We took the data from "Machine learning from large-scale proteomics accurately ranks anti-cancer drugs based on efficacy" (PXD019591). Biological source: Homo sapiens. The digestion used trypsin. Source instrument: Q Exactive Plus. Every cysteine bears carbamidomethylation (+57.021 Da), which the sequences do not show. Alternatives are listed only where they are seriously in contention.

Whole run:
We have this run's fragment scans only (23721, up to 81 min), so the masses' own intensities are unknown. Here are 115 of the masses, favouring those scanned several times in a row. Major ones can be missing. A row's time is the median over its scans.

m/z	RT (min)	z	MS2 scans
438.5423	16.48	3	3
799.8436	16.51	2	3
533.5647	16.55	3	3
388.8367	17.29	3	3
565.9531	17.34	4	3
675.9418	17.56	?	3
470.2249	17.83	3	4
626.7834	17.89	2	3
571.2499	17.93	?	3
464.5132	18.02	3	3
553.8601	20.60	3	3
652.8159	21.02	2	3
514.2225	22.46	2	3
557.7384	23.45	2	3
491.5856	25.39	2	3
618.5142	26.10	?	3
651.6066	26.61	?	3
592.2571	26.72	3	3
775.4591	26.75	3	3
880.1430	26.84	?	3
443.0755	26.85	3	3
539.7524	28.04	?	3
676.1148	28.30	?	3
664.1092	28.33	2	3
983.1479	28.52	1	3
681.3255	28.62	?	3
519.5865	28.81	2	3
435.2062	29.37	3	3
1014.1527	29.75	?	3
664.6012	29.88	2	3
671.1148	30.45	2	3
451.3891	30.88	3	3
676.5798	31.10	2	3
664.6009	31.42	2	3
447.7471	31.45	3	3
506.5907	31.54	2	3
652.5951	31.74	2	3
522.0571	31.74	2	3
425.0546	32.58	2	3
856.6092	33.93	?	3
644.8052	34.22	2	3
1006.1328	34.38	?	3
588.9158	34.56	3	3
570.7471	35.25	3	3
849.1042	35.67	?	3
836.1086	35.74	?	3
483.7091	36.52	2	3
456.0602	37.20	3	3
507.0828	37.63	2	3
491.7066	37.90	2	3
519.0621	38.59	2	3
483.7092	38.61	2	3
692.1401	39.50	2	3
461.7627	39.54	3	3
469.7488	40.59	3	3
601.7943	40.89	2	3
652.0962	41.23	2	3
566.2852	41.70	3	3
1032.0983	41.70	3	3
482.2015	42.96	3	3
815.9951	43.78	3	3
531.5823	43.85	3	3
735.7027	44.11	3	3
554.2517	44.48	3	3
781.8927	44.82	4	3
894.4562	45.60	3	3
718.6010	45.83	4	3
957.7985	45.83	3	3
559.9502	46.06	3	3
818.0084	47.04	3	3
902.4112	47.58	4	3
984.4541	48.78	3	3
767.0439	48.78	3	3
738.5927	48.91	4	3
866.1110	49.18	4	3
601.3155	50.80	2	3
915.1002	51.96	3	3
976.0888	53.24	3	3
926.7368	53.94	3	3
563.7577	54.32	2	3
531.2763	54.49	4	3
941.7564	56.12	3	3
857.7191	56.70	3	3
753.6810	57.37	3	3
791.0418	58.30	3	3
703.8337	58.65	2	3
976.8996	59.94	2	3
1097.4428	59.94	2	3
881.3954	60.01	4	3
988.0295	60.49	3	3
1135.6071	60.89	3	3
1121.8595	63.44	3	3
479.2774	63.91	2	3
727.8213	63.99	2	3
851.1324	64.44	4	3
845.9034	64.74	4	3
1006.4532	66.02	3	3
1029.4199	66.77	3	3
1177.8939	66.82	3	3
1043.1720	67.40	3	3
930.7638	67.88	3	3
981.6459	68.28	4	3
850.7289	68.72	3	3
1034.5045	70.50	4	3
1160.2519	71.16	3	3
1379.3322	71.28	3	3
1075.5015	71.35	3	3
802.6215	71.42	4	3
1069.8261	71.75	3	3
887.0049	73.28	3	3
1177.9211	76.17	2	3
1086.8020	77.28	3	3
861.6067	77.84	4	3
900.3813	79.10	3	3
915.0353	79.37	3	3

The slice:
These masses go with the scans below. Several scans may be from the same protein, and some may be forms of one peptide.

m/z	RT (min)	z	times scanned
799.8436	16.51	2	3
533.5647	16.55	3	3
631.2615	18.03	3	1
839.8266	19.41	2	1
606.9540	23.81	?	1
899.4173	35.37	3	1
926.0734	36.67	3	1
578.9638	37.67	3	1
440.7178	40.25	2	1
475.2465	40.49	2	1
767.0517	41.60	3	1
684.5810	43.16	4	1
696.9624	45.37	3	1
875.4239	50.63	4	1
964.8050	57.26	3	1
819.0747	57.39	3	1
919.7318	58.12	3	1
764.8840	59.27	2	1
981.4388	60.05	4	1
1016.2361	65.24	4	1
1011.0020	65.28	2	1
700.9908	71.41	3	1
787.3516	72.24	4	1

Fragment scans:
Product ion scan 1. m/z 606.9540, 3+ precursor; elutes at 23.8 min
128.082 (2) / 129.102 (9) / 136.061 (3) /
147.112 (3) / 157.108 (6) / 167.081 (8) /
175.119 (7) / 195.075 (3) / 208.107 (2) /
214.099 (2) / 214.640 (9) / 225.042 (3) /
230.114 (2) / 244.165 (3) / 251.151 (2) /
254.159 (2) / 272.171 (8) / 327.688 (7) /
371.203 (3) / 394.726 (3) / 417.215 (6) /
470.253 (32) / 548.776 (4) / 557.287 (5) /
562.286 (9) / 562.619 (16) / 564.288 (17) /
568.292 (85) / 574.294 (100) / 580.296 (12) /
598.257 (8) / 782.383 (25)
Proposed peptide: RPAEATSS[+79.9663]PTSPERPR
Match probability: 0.45
Close rivals: RPAEAT[+79.9663]SSPTSPERPR (prob. 0.40)
Source protein: Multiple myeloma tumor-associated protein 2 (MMTAG2, Q9BU76)
Matched peaks under the best match:
y_1 175.119
y_2 272.171
y_3^2 214.640
y_5^2 327.688
y_6^2 371.203
y_8^2 470.253
b_2 254.159
y_1-H2O 157.108
b_8-H3PO4 782.383
parent-H3PO4^3 574.294

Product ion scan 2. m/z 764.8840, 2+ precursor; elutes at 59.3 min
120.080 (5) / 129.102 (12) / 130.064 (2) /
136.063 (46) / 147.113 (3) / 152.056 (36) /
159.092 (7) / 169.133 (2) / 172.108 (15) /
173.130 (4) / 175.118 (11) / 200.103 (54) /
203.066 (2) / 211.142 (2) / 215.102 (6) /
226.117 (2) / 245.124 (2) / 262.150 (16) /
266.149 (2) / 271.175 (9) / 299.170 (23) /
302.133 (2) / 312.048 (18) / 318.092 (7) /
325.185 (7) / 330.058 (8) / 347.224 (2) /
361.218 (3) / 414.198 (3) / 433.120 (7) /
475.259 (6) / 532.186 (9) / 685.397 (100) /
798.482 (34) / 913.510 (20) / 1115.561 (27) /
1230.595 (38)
Proposed peptide: none found

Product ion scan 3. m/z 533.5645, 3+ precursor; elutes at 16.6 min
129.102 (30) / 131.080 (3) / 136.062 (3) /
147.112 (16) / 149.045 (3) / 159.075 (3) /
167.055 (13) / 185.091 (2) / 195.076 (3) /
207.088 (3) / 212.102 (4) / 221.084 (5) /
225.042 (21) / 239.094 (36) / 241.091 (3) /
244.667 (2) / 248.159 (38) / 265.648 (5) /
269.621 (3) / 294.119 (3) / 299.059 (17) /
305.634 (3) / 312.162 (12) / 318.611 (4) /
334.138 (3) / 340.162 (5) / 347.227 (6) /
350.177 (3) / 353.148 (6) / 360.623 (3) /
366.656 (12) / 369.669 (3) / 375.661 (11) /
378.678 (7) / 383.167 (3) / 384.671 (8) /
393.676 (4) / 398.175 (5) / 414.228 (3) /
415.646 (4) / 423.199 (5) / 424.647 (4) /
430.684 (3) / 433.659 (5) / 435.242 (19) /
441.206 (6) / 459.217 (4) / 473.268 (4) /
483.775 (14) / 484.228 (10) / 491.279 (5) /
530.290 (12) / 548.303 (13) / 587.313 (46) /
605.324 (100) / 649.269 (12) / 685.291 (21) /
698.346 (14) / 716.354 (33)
Proposed peptide: ASSHSSQT[+79.9663]QGGGSVTK
Match probability: 0.35
Close rivals: ASSHSS[+79.9663]QTQGGGSVTK (prob. 0.35); ASSHS[+79.9663]SQTQGGGSVTK (prob. 0.25)
Source protein: Prelamin-A/C (LMNA, P02545)
Matched peaks under the best match:
y_1 147.112
y_2 248.159
y_3 347.227
y_5 491.279
y_6 548.303
y_7 605.324
b_2 159.075
b_4 383.167
b_7 685.291
b_8^2 433.659
y_1-H2O 129.102
y_5-H2O 473.268
y_6-H2O 530.290
y_6-H2O^2 265.648
y_7-H2O 587.313
y_8-NH3 716.354
b_7-H2O^2 334.138
b_8-H3PO4^2 384.671
b_8-H2O^2 424.647
a_2 131.080

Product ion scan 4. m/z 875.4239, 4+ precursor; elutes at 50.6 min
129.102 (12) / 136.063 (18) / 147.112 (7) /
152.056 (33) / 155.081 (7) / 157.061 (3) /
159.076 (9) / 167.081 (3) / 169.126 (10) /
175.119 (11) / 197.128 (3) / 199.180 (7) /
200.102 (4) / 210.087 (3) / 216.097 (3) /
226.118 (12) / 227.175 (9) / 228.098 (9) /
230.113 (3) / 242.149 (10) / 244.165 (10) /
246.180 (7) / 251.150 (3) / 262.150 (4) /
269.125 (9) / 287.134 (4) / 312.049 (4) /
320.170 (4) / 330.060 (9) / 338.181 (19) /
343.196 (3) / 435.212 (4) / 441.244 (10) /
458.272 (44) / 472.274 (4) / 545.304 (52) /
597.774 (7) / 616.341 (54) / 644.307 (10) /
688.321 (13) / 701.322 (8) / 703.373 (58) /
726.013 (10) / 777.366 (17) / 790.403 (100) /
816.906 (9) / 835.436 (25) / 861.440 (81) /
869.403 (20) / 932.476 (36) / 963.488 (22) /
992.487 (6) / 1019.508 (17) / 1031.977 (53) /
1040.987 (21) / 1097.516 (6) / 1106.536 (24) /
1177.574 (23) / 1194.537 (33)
Proposed peptide: INKTS[+79.9663]PVTASDPAGPSYAAATLQASSAASSASPVSR
Match probability: 0.70
Close rivals: INKT[+79.9663]SPVTASDPAGPSYAAATLQASSAASSASPVSR (prob. 0.15)
Source protein: DNA repair protein XRCC1 (XRCC1, P18887)
Matched peaks under the best match:
y_1 175.119
y_2 262.150
y_4 458.272
y_5 545.304
y_6 616.341
y_7 703.373
y_8 790.403
y_9 861.440
y_10 932.476
y_11 1019.508
y_12 1106.536
y_13 1177.574
b_9 992.487
b_11 1194.537
b_11^2 597.774
b_21^2 1040.987
b_22^2 1097.516
y_4-NH3 441.244
y_14-H2O^2 644.307
b_14-H2O^2 701.322
b_21-H2O^2 1031.977
int(GP) 155.081
int(AS) 159.076
int(PV) 197.128
int(QA) 200.102
int(PAG) 226.118
int(SAA) 230.113
int(LQ) 242.149
int(QAS-H2O) 269.125
int(QAS) 287.134
int(TLQ) 343.196

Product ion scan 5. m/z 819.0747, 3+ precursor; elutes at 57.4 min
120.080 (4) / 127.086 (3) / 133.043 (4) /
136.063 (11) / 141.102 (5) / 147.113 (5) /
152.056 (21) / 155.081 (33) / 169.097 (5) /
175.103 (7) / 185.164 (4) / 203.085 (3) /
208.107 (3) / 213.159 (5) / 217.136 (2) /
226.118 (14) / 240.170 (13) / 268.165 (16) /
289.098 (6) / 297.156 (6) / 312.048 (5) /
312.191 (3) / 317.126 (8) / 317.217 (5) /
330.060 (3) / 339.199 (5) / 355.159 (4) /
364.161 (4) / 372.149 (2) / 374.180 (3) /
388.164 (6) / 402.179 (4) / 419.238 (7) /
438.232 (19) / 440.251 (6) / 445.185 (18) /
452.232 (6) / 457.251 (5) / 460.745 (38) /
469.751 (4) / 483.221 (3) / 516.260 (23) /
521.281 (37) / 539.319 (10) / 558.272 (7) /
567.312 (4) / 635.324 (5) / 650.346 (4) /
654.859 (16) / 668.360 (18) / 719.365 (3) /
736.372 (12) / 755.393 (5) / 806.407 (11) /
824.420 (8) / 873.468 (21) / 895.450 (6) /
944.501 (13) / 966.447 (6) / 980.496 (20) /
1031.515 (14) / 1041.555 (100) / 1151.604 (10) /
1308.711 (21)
Proposed peptide: TPIQVESS[+79.9663]PQPGLPAGEQLEGLK
Match probability: 0.98
Close rivals: none
Source protein: Cell division cycle-associated protein 3 (CDCA3, Q99618)
Matched peaks:
y_1 147.113
y_3 317.217
y_8 873.468
y_9 944.501
y_10 1041.555
y_10^2 521.281
y_13 1308.711
y_13^2 654.859
b_3 312.191
b_4 440.251
b_5 539.319
b_6 668.360
b_7 755.393
b_6-H2O 650.346
b_8-H3PO4 824.420
int(PAG) 226.118
int(PGL) 268.165
int(PAGE) 355.159
int(PAGEQ) 483.221
int(PIQVE) 567.312

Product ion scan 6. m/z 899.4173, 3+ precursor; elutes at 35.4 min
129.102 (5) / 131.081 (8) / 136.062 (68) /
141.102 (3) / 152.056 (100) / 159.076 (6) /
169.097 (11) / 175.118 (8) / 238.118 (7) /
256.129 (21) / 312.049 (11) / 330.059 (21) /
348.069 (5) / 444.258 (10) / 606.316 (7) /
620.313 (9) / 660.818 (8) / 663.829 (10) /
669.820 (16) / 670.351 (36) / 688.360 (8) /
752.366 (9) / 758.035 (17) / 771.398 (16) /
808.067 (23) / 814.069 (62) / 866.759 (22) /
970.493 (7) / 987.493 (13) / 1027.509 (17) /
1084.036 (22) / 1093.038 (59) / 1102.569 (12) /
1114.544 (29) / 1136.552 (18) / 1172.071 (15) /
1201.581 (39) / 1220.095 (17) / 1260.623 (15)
Proposed peptide: SAPASPNHAGVLSAHSSGAQTPES[+79.9663]LSR
Match probability: 0.50
Close rivals: SAPASPNHAGVLSAHSSGAQTPESLS[+79.9663]R (prob. 0.40); SAPASPNHAGVLSAHSSGAQT[+79.9663]PESLSR (prob. 0.05)
Source protein: Forkhead box protein K2 (FOXK2, Q01167)
Matched peaks under the best match:
y_1 175.118
b_2 159.076
b_3 256.129
b_12 1102.569
b_14 1260.623
y_4-H3PO4 444.258
y_6-H3PO4 670.351
y_7-H3PO4 771.398
y_9-H3PO4 970.493
y_10-H3PO4 1027.509
y_11-H3PO4 1114.544
y_12-H3PO4 1201.581
y_13-H3PO4^2 669.820
y_20-H3PO4^2 987.493
y_22-H3PO4^2 1093.038
y_23-H3PO4^2 1136.552
y_24-H3PO4^2 1172.071
b_3-H2O 238.118
a_2 131.081
parent-H3PO4^3 866.759
int(AP-CO) 141.102
int(AP) 169.097

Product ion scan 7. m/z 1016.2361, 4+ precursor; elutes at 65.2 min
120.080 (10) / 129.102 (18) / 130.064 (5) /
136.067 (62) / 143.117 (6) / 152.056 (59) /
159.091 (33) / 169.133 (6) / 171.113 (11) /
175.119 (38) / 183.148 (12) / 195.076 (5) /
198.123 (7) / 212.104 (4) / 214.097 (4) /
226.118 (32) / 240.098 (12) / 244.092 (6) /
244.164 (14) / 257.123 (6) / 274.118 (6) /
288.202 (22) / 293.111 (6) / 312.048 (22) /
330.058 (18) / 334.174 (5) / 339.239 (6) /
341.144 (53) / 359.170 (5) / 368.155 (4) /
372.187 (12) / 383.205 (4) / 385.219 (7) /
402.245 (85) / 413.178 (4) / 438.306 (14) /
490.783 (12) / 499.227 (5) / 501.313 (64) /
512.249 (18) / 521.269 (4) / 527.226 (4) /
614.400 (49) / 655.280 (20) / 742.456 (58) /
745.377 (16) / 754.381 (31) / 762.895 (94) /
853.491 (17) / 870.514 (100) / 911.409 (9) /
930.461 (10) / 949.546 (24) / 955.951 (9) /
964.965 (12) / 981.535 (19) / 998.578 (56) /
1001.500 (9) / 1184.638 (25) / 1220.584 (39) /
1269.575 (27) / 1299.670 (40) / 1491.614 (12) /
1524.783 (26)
Proposed peptide: VAYEGS[+79.9663]DSEKGEGAEPLKVPVWEPQDWQQQLVNIR
Match probability: 0.45
Close rivals: VAYEGSDS[+79.9663]EKGEGAEPLKVPVWEPQDWQQQLVNIR (prob. 0.40)
Source protein: Endonuclease III-like protein 1 (NTHL1, P78549)
Matched peaks under the best match:
y_1 175.119
y_2 288.202
y_3 402.245
y_4 501.313
y_5 614.400
y_6 742.456
y_7 870.514
y_8 998.578
y_9 1184.638
y_10 1299.670
y_12 1524.783
y_12^2 762.895
b_2 171.113
b_3 334.174
b_23^2 1269.575
y_3-NH3 385.219
y_7-NH3 853.491
y_8-NH3 981.535
y_12-NH3^2 754.381
b_15-H3PO4 1491.614
b_19-H3PO4^2 964.965
b_23-H3PO4^2 1220.584
a_2 143.117
int(PQ-CO) 198.123
int(PQ) 226.118
int(QD) 244.092
int(QQ) 257.123
int(YE) 293.111
int(PLK) 339.239
int(PQD) 341.144
int(KGEG) 372.187
int(PVW) 383.205
int(WEP) 413.178
int(PLKV) 438.306
int(PVWE) 512.249
int(PQDW) 527.226
int(PQDWQ) 655.280
imm W 159.091

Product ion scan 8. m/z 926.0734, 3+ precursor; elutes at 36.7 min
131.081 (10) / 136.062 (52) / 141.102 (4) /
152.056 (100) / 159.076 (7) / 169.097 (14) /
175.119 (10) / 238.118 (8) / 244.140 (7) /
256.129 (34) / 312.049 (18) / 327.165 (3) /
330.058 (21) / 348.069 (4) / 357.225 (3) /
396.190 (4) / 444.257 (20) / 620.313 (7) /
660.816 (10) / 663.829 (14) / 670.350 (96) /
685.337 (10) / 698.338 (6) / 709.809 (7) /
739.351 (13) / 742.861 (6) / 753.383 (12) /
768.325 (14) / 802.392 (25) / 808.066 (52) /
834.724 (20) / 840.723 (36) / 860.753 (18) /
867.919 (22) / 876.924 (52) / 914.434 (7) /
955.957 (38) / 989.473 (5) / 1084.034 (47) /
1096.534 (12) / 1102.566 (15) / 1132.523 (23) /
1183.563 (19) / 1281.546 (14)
Proposed peptide: SAPASPNHAGVLSAHSSGAQT[+79.9663]PESLS[+79.9663]R
Match probability: 0.75
Close rivals: SAPASPNHAGVLSAHSSGAQT[+79.9663]PES[+79.9663]LSR (prob. 0.20)
Source protein: Forkhead box protein K2 (FOXK2, Q01167)
Matched peaks under the best match:
y_1 175.119
y_6 768.325
b_2 159.076
b_3 256.129
b_4 327.165
b_11 989.473
b_12 1102.566
b_16^2 742.861
b_20^2 914.434
y_2-H3PO4 244.140
y_3-H3PO4 357.225
y_4-H3PO4 444.257
y_6-H3PO4 670.350
y_12-H3PO4 1281.546
y_13-H3PO4^2 709.809
b_3-H2O 238.118
b_5-H2O 396.190
b_21-H3PO4^2 955.957
a_2 131.081

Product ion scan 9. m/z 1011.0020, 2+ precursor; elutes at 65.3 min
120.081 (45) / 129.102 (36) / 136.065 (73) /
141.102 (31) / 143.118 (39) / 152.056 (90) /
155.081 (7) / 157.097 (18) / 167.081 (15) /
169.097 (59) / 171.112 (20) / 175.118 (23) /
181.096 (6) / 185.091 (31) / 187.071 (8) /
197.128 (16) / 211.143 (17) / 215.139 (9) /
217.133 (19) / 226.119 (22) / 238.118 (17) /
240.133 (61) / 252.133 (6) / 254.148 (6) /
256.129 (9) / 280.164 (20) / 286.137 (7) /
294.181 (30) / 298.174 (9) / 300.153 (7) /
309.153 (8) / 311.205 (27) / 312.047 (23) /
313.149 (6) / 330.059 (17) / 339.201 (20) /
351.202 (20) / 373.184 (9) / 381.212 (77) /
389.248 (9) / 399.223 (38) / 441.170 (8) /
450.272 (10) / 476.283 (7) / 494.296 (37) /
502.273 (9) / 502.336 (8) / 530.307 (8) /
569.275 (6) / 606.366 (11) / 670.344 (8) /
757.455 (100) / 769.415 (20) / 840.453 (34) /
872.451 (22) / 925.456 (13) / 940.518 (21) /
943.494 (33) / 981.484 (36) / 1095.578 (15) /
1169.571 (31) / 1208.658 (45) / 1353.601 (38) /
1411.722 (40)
Proposed peptide: SPLTILQDDNS[+79.9663]PGTLTLR
Match probability: 0.99
Close rivals: none
Source protein: Cell division cycle-associated protein 3 (CDCA3, Q99618)
Matched peaks:
y_1 175.118
y_3 389.248
y_4 502.336
y_7 757.455
b_2 185.091
b_3 298.174
b_4 399.223
y_9-H3PO4 940.518
y_13-H3PO4 1411.722
b_2-H2O 167.081
b_3-H2O 280.164
b_4-H2O 381.212
b_5-H2O 494.296
a_2 157.097
int(PGT-H2O) 238.118
int(PGT) 256.129

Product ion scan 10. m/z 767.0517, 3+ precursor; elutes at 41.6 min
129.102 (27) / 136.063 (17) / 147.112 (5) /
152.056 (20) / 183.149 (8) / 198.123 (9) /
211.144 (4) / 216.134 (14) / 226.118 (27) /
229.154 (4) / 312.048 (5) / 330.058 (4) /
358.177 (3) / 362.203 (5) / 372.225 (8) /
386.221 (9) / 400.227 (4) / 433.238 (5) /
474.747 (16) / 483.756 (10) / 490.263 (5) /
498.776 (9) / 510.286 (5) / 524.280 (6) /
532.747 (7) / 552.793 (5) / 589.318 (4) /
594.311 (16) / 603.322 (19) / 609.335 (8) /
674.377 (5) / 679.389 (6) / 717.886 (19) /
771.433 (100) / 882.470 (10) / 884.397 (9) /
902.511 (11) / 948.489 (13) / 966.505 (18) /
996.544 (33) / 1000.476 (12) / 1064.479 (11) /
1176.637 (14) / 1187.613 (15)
Proposed peptide: DKRPLS[+79.9663]GPDVGTPQPAGLASGAK
Match probability: 0.98
Close rivals: none
Source protein: Serine/threonine-protein kinase PAK 4 (PAK4, O96013)
Matched peaks:
y_1 147.112
y_4 362.203
y_5 433.238
y_8 674.377
y_9 771.433
y_9^2 386.221
y_11 996.544
y_11^2 498.776
b_3 400.227
y_1-H2O 129.102
y_10-NH3 882.470
y_11-NH3^2 490.263
b_2-H2O 226.118
b_6-H3PO4 679.389
b_9-H3PO4 948.489
b_9-H3PO4^2 474.747
b_10-H3PO4^2 524.280
b_11-H3PO4^2 552.793
a_2 216.134
int(PL-CO) 183.149
int(PL) 211.144

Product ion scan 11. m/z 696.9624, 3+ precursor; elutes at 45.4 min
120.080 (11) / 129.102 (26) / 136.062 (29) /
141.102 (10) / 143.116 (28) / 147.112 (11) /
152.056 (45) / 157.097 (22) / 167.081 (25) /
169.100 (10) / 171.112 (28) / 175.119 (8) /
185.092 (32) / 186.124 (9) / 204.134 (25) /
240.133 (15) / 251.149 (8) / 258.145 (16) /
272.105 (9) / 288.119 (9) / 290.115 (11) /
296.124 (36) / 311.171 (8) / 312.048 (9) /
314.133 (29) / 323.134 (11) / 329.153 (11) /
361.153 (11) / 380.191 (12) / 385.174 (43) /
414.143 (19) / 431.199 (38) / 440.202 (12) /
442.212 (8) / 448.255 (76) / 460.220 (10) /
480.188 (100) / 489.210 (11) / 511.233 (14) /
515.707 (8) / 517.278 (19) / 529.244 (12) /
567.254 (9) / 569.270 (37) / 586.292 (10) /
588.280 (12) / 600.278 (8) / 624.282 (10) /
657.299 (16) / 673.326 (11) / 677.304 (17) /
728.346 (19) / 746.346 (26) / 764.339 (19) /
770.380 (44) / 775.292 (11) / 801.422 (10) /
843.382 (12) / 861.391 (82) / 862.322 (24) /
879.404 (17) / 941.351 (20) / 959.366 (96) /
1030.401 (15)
Proposed peptide: VASMAQSAPSEAPSCS[+79.9663]PFGK
Match probability: 0.99
Close rivals: none
Source protein: 55 kDa erythrocyte membrane protein (MPP1, Q00013)
Matched peaks:
y_1 147.112
y_2 204.134
y_4 448.255
y_6 775.292
y_7 862.322
y_8 959.366
y_8^2 480.188
y_9 1030.401
y_9^2 515.707
b_2 171.112
b_3 258.145
b_5 460.220
b_6 588.280
b_8 746.346
y_1-H2O 129.102
y_2-H2O 186.124
y_5-H3PO4 517.278
y_6-H3PO4 677.304
y_7-H3PO4 764.339
y_8-H3PO4 861.391
y_8-H2O 941.351
y_8-H3PO4^2 431.199
b_3-H2O 240.133
b_5-H2O 442.212
b_7-H2O 657.299
b_8-H2O 728.346
a_2 143.116
int(PS-CO) 157.097
int(PS-H2O) 167.081
int(PS) 185.092
int(ASM-H2O) 272.105
int(SEA) 288.119
int(ASM) 290.115
int(PSE-H2O) 296.124
int(PSE) 314.133
int(ASMA) 361.153
int(APSE) 385.174
imm F 120.080

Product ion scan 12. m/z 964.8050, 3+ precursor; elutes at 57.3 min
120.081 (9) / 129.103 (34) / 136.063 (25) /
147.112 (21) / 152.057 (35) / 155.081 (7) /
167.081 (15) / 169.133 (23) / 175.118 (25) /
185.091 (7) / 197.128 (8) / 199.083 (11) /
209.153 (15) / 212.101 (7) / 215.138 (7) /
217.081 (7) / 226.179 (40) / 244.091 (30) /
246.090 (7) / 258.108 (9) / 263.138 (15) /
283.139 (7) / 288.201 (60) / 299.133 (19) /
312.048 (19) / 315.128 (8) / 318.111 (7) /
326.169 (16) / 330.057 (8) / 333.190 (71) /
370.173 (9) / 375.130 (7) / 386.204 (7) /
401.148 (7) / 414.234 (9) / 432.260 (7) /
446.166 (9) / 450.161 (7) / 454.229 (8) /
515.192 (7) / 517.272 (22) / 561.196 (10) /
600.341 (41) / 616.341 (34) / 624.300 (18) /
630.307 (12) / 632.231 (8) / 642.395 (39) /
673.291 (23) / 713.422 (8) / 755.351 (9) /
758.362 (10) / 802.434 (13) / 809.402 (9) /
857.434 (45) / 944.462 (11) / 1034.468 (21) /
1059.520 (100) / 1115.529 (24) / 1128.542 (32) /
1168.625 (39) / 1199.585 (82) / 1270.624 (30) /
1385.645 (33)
Proposed peptide: KADVSEQVSNGPVESVTLENS[+79.9663]PLVWK
Match probability: 0.90
Close rivals: none
Source protein: Striatin-4 (STRN4, Q9NRL3)
Matched peaks:
y_1 147.112
y_2 333.190
y_3 432.260
y_5 642.395
y_6 809.402
b_4 414.234
b_6 630.307
b_7 758.362
b_8 857.434
b_9 944.462
b_11 1115.529
y_1-H2O 129.103
y_8-H2O 1034.468
y_10-H3PO4 1168.625
y_19-NH3^2 1059.520
b_15-H2O^2 755.351
int(PVE) 326.169

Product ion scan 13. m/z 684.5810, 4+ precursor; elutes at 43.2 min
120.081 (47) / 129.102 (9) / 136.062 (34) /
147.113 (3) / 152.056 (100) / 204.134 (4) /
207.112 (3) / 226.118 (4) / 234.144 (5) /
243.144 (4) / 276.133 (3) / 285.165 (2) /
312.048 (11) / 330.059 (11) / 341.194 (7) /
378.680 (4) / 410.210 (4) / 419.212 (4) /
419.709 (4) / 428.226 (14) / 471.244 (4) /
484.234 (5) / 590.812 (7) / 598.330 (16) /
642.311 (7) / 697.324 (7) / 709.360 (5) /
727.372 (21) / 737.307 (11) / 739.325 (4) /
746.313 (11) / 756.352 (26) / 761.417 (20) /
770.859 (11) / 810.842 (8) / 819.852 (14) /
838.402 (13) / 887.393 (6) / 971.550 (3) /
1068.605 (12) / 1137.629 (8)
Proposed peptide: RGAWGNNMNSGLNKS[+79.9663]PPLGGAQTISK
Match probability: 0.80
Close rivals: RGAWGNNMNS[+79.9663]GLNKSPPLGGAQTISK (prob. 0.05)
Source protein: Friend leukemia integration 1 transcription factor (FLI1, Q01543)
Matched peaks under the best match:
y_1 147.113
y_2 234.144
y_8 761.417
y_10 971.550
y_11 1068.605
b_3 285.165
b_4 471.244
b_6 642.311
b_7 756.352
b_7^2 378.680
b_8 887.393
y_1-H2O 129.102
y_12-H3PO4 1137.629
b_7-NH3 739.325

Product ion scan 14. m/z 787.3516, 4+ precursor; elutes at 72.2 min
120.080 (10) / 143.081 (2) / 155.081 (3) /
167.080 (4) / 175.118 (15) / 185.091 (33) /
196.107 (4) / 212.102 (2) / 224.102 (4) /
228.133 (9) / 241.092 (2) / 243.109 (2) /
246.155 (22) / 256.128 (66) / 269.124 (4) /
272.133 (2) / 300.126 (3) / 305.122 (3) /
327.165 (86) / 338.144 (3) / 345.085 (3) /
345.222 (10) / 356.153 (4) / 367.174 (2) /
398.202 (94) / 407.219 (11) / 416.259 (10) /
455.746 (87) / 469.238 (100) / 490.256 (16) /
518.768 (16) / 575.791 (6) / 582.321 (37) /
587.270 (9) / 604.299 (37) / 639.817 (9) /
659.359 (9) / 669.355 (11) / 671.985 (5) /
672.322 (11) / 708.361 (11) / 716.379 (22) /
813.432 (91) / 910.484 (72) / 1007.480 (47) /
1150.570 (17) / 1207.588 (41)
Proposed peptide: [+42.0106]-AAAAAALSGAGT[+79.9663]PPAGGGAGGGGAGGGGS[+79.9663]PPGGWAVAR
Match probability: 0.95
Close rivals: none
Source protein: Forkhead box protein K2 (FOXK2, Q01167)
Matched peaks:
y_1 175.118
y_2 246.155
y_3 345.222
y_4 416.259
y_6 659.359
y_7 716.379
y_8 813.432
y_8^2 407.219
y_9 910.484
y_9^2 455.746
b_2 185.091
b_3 256.128
b_4 327.165
b_5 398.202
b_6 469.238
b_7 582.321
b_8 669.355
y_10-H3PO4^2 490.256
y_11-H3PO4^2 518.768
y_13-H3PO4 1150.570
y_13-H3PO4^2 575.791
y_14-H3PO4 1207.588
y_14-H3PO4^2 604.299
y_15-H3PO4^2 639.817
y_26-H3PO4^2 1007.480
b_2-H2O 167.080
b_9-H2O 708.361
a_3 228.133
int(AA) 143.081
int(PG) 155.081
int(PGG) 212.102
int(AGGG) 243.109

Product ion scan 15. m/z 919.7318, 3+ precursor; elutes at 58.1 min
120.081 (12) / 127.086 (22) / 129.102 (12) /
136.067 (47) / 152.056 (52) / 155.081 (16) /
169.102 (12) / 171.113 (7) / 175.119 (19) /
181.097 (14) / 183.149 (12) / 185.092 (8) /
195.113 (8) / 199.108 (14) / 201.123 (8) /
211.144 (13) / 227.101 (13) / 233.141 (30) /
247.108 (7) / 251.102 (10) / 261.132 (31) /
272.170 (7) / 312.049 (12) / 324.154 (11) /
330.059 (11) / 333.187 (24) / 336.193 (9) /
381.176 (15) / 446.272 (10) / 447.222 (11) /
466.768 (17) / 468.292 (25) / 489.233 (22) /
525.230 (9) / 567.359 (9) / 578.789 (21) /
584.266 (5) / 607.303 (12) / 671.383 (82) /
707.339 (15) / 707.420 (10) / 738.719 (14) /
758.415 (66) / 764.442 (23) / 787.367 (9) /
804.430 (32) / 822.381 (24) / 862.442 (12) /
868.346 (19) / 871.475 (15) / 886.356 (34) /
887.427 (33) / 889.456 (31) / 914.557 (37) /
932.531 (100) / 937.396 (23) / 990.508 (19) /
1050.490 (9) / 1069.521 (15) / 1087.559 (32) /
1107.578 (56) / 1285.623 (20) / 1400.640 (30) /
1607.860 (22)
Proposed peptide: GPPEGSETMPYIDES[+79.9663]PTMSPQLSAR
Match probability: 0.99
Close rivals: none
Source protein: Active breakpoint cluster region-related protein (ABR, Q12979)
Matched peaks:
y_1 175.119
y_3 333.187
y_4 446.272
y_6 671.383
y_6^2 336.193
y_7 758.415
y_8 889.456
y_9 990.508
y_10 1087.559
b_2 155.081
b_4 381.176
b_6 525.230
b_9 886.356
y_11-H3PO4^2 578.789
y_12-H3PO4 1285.623
y_13-H3PO4 1400.640
y_16-H3PO4^2 887.427
b_9-H2O 868.346
a_2 127.086
int(PPE) 324.154
int(PYID) 489.233

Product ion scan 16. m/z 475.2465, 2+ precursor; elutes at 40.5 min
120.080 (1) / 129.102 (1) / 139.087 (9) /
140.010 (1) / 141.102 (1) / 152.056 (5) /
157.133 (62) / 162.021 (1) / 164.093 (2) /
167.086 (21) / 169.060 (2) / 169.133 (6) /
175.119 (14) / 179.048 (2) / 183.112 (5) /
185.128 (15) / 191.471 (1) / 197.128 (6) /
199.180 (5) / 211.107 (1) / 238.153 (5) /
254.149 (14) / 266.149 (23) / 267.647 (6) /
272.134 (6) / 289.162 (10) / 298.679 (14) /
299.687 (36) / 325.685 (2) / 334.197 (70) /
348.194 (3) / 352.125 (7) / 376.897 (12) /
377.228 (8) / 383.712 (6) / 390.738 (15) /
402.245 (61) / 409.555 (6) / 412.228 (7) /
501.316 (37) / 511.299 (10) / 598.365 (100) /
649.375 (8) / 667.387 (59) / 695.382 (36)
Proposed peptide: AIS[+79.9663]PVLNR
Match probability: 0.99
Close rivals: none
Source protein: PDZ domain-containing protein 8 (PDZD8, Q8NEN9)
Matched peaks:
y_1 175.119
y_2 289.162
y_3 402.245
y_4 501.316
y_5 598.365
y_5^2 299.687
b_2 185.128
b_3 352.125
y_2-NH3 272.134
y_6-H3PO4 667.387
y_6-H3PO4^2 334.197
y_7-H3PO4^2 390.738
b_3-H3PO4 254.149
a_2 157.133
int(PV-CO) 169.133
int(PV) 197.128

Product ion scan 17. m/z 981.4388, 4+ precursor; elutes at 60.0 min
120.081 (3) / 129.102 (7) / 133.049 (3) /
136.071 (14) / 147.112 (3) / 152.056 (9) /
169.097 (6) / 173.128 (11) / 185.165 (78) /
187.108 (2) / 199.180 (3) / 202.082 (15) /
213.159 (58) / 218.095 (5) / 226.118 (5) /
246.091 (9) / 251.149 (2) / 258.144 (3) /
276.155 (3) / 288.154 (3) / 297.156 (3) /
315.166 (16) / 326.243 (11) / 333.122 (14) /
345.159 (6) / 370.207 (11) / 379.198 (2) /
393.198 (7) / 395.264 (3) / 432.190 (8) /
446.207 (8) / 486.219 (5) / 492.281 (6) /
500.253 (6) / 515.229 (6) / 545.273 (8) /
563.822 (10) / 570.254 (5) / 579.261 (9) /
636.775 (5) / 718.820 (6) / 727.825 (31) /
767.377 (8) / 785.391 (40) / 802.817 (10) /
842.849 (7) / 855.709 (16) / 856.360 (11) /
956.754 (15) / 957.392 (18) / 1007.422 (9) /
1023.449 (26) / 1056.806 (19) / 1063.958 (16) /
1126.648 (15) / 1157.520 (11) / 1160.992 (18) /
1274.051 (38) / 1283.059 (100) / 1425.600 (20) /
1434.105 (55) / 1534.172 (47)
Proposed peptide: VILSNMVSISSEPFGHLVDDDDIS[+79.9663]DQEDHRSEEK
Match probability: 0.90
Close rivals: none
Source protein: EARP and GARP complex-interacting protein 1 (EIPR1, Q53HC9)
Matched peaks:
y_1 147.112
y_2 276.155
y_6 785.391
y_6^2 393.198
y_8^2 515.229
y_9 1157.520
y_9^2 579.261
y_10^2 636.775
b_2 213.159
b_3 326.243
y_1-H2O 129.102
y_2-H2O 258.144
y_6-H2O 767.377
y_9-H2O^2 570.254
y_12-H3PO4^2 727.825
y_14-H3PO4^2 842.849
y_17-H3PO4^2 1007.422
y_18-H3PO4^2 1063.958
y_20-H3PO4^2 1160.992
y_22-H3PO4^2 1283.059
b_4-H2O 395.264
a_2 185.165
int(VS-H2O) 169.097
int(VS) 187.108
int(SN) 202.082
int(NM-CO) 218.095
int(NM) 246.091
int(HL) 251.149
int(SIS) 288.154
int(LSN-H2O) 297.156
int(LSN) 315.166
int(SNM) 333.122
int(NMV) 345.159
int(SNMV) 432.190
int(LSNM) 446.207
imm F 120.081

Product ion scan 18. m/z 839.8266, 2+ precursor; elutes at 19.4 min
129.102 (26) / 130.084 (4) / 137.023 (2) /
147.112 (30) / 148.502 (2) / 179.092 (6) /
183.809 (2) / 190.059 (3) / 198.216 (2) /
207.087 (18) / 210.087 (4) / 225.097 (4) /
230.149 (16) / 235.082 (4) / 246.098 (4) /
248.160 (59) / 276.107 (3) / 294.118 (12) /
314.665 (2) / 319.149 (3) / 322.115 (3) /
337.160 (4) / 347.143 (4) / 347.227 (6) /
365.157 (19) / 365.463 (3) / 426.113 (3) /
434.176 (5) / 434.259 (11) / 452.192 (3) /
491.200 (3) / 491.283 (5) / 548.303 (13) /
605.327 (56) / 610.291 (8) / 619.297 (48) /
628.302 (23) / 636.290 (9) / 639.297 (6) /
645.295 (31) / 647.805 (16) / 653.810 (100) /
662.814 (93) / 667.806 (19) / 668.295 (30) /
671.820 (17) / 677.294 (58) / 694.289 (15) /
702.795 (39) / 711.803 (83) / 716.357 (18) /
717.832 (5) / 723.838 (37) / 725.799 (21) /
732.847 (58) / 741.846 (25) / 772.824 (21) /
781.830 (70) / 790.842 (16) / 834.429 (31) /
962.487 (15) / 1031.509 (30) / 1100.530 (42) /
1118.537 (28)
Proposed peptide: ASS[+79.9663]HSS[+79.9663]QTQGGGSVTK
Match probability: 0.80
Close rivals: AS[+79.9663]SHSS[+79.9663]QTQGGGSVTK (prob. 0.10); ASS[+79.9663]HS[+79.9663]SQTQGGGSVTK (prob. 0.05)
Source protein: Prelamin-A/C (LMNA, P02545)
Matched peaks under the best match:
y_1 147.112
y_2 248.160
y_3 347.227
y_4 434.259
y_5 491.283
y_6 548.303
y_7 605.327
y_9 834.429
y_10 962.487
y_13^2 677.294
y_1-H2O 129.102
y_2-H2O 230.149
y_8-NH3 716.357
y_11-H3PO4 1031.509
y_12-H3PO4 1118.537
y_13-H3PO4^2 628.302
y_14-H3PO4^2 711.803
b_4-H3PO4 365.157
b_5-H3PO4 452.192
parent-H3PO4^2 790.842
int(HS-H2O) 207.087
int(HS) 225.097

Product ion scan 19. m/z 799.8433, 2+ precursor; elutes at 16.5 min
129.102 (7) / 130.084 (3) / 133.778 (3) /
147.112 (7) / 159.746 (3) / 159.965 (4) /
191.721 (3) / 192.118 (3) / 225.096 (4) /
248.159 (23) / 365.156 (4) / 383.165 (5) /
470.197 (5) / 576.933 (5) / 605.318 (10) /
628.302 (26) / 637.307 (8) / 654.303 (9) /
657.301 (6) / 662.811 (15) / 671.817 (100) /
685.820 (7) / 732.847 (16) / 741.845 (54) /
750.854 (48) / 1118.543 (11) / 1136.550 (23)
Proposed peptide: ASSHSS[+79.9663]QTQGGGSVTK
Match probability: 0.55
Close rivals: ASSHSSQT[+79.9663]QGGGSVTK (prob. 0.25)
Source protein: Prelamin-A/C (LMNA, P02545), if the peptide is right
Matched peaks under the best match:
y_1 147.112
y_2 248.159
y_7 605.318
b_4 383.165
b_5 470.197
y_1-H2O 129.102
y_1-NH3 130.084
y_12-H3PO4 1118.543
y_13-H3PO4^2 628.302
y_14-H3PO4^2 671.817
b_4-H2O 365.156
parent-H3PO4^2 750.854
int(SH) 225.096

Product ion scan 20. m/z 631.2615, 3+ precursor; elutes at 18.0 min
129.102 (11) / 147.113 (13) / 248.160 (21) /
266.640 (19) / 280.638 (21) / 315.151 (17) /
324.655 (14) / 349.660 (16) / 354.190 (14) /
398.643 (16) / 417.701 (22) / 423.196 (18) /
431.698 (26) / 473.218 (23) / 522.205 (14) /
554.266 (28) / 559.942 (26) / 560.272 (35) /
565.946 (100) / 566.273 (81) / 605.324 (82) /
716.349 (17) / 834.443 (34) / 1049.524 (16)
Proposed peptide: GRAS[+79.9663]S[+79.9663]HSSQTQGGGSVTK
Match probability: 0.45
Close rivals: GRAS[+79.9663]SHS[+79.9663]SQTQGGGSVTK (prob. 0.20); GRASS[+79.9663]HS[+79.9663]SQTQGGGSVTK (prob. 0.10); GRAS[+79.9663]SHSS[+79.9663]QTQGGGSVTK (prob. 0.10)
Source protein: Prelamin-A/C (LMNA, P02545), if the peptide is right
Matched peaks under the best match:
y_1 147.113
y_2 248.160
y_7 605.324
y_9 834.443
y_11 1049.524
y_1-H2O 129.102
y_8-NH3 716.349
y_12-NH3^2 560.272
b_4-H3PO4 354.190

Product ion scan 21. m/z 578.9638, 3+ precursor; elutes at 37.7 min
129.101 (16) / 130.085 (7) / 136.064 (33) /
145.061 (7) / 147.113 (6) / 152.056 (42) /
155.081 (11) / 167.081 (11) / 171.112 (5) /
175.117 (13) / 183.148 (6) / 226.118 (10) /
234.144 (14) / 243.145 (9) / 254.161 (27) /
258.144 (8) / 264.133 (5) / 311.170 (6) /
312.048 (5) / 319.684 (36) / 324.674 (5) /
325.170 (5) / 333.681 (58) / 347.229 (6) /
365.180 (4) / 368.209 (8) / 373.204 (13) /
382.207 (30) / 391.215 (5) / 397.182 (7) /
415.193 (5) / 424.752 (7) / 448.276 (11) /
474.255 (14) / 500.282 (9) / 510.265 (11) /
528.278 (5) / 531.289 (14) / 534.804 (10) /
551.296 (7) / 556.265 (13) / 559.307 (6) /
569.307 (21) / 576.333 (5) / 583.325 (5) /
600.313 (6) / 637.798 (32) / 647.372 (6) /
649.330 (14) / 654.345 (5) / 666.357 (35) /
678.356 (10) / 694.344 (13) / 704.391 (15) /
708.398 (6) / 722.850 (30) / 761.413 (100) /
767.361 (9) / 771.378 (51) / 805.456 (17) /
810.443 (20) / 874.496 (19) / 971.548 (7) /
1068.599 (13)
Proposed peptide: SGLNKS[+79.9663]PPLGGAQTISK
Match probability: 0.99
Close rivals: none
Source protein: Friend leukemia integration 1 transcription factor (FLI1, Q01543)
Matched peaks:
y_1 147.113
y_2 234.144
y_3 347.229
y_4 448.276
y_5 576.333
y_6 647.372
y_7 704.391
y_8 761.413
y_9 874.496
y_10 971.548
y_11 1068.599
y_11^2 534.804
b_2 145.061
b_3 258.144
b_5 500.282
y_1-H2O 129.101
y_1-NH3 130.085
y_5-NH3 559.307
b_6-H3PO4 569.307
b_7-H3PO4 666.357
b_7-H3PO4^2 333.681
b_8-H3PO4^2 382.207
b_12-H3PO4^2 531.289
int(GL) 171.112
int(NK) 243.145

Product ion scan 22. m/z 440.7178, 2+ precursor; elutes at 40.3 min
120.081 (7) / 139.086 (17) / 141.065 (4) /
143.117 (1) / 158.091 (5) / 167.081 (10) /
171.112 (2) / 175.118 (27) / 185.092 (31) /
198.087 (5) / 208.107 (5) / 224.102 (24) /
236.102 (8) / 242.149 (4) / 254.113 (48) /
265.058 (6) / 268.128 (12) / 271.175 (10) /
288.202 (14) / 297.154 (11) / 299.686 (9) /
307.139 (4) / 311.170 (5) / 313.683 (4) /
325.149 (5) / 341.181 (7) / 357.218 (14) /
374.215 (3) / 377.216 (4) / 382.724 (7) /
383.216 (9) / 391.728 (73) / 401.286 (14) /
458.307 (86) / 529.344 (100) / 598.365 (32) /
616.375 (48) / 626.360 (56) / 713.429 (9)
Proposed peptide: S[+79.9663]PSAGILR
Match probability: 0.99
Close rivals: none
Source protein: Cell division cycle-associated protein 3 (CDCA3, Q99618)
Matched peaks:
y_1 175.118
y_2 288.202
y_3 401.286
y_4 458.307
y_5 529.344
y_6 616.375
y_7 713.429
y_7^2 357.218
b_2 265.058
y_1-NH3 158.091
y_2-NH3 271.175
y_6-H2O 598.365
y_6-H2O^2 299.686
b_2-H3PO4 167.081
b_3-H3PO4 254.113
b_4-H3PO4 325.149
parent-H3PO4^2 391.728
int(GI-CO) 143.117
int(GI) 171.112
int(PS) 185.092
int(AGI) 242.149

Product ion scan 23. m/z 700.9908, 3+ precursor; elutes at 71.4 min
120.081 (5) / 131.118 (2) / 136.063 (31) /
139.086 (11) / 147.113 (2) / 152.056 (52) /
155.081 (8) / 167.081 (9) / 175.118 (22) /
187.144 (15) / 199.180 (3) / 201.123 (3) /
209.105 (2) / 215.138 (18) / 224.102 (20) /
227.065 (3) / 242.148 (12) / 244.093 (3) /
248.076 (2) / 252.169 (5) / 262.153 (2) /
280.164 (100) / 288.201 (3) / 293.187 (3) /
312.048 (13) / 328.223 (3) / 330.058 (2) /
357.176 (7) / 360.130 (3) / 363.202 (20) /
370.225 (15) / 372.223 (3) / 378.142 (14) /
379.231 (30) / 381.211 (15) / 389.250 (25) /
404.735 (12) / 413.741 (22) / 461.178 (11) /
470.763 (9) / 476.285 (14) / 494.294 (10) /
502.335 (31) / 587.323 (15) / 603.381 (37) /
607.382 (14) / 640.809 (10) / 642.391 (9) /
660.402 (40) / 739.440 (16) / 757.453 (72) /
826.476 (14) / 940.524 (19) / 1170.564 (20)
Relative to scan 9, this peptide measures about 79.96 Da heavier. Recurring here: scan 9's y_1, y_3, y_4 and y_7. Moved by the same mass: scan 9's b_3 to 378.142.
Proposed peptide: S[+79.9663]PLTILQDDNS[+79.9663]PGTLTLR
Match probability: 0.99
Close rivals: none
Source protein: Cell division cycle-associated protein 3 (CDCA3, Q99618)
Matched peaks:
y_1 175.118
y_2 288.201
y_3 389.250
y_4 502.335
y_5 603.381
y_6 660.402
y_7 757.453
y_7^2 379.231
b_3 378.142
y_3-NH3 372.223
y_5-H2O^2 293.187
y_6-H2O 642.391
y_7-H2O 739.440
y_7-H2O^2 370.225
y_8-H3PO4 826.476
y_8-H3PO4^2 413.741
y_9-H3PO4 940.524
y_9-H3PO4^2 470.763
y_11-H3PO4 1170.564
b_2-H3PO4 167.081
b_3-H3PO4 280.164
b_3-H2O 360.130
b_4-H3PO4 381.211
b_4-H2O 461.178
b_5-H3PO4 494.294
b_6-H3PO4 607.382
int(PG) 155.081
int(LT-CO) 187.144
int(LT) 215.138
int(LQ) 242.148
int(QD) 244.093
int(LTI) 328.223
int(LQD) 357.176

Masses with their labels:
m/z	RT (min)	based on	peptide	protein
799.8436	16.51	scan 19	ASSHSS[+79.9663]QTQGGGSVTK (uncertain)	LMNA, if the peptide is right
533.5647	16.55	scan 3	ASSHSSQT[+79.9663]QGGGSVTK (site uncertain)	LMNA
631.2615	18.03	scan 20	GRAS[+79.9663]S[+79.9663]HSSQTQGGGSVTK (only a guess)	LMNA, if the peptide is right
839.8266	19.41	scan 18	ASS[+79.9663]HSS[+79.9663]QTQGGGSVTK (site uncertain)	LMNA
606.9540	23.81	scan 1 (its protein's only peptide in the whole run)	RPAEATSS[+79.9663]PTSPERPR (site uncertain)	MMTAG2 (rests on one peptide)
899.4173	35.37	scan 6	SAPASPNHAGVLSAHSSGAQTPES[+79.9663]LSR (site uncertain)	FOXK2
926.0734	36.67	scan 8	SAPASPNHAGVLSAHSSGAQT[+79.9663]PESLS[+79.9663]R (site uncertain)	FOXK2
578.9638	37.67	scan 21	SGLNKS[+79.9663]PPLGGAQTISK	FLI1
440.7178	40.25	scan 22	S[+79.9663]PSAGILR	CDCA3
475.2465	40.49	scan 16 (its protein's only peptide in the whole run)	AIS[+79.9663]PVLNR	PDZD8 (rests on one peptide)
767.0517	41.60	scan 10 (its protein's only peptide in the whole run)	DKRPLS[+79.9663]GPDVGTPQPAGLASGAK	PAK4 (rests on one peptide)
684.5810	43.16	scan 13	RGAWGNNMNSGLNKS[+79.9663]PPLGGAQTISK (site uncertain)	FLI1
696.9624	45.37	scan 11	VASMAQSAPSEAPSCS[+79.9663]PFGK	MPP1
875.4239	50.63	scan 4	INKTS[+79.9663]PVTASDPAGPSYAAATLQASSAASSASPVSR (site uncertain)	XRCC1
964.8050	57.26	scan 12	KADVSEQVSNGPVESVTLENS[+79.9663]PLVWK	STRN4
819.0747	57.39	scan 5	TPIQVESS[+79.9663]PQPGLPAGEQLEGLK	CDCA3
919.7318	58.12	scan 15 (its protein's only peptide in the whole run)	GPPEGSETMPYIDES[+79.9663]PTMSPQLSAR	ABR (rests on one peptide)
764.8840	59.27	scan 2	unknown	-
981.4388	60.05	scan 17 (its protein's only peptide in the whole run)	VILSNMVSISSEPFGHLVDDDDIS[+79.9663]DQEDHRSEEK	EIPR1 (rests on one peptide)
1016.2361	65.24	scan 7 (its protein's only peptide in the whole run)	VAYEGS[+79.9663]DSEKGEGAEPLKVPVWEPQDWQQQLVNIR (site uncertain)	NTHL1 (rests on one peptide)
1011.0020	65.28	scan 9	SPLTILQDDNS[+79.9663]PGTLTLR	CDCA3
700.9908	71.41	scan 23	S[+79.9663]PLTILQDDNS[+79.9663]PGTLTLR	CDCA3
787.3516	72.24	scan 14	[+42.0106]-AAAAAALSGAGT[+79.9663]PPAGGGAGGGGAGGGGS[+79.9663]PPGGWAVAR	FOXK2

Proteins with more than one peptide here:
- Scans 5, 9, 22 and 23: 3 peptides of Cell division cycle-associated protein 3 (CDCA3, Q99618). These scans cover residues 29-59 and 199-216 of its 268 residues.
- Scans 6, 8 and 14: 2 peptides of Forkhead box protein K2 (FOXK2, Q01167). These scans cover residues 2-39 and 369-395 of its 660 residues.
- Scans 13 and 21: 2 peptides of Friend leukemia integration 1 transcription factor (FLI1, Q01543). These scans cover residues 227-252 of its 452 residues.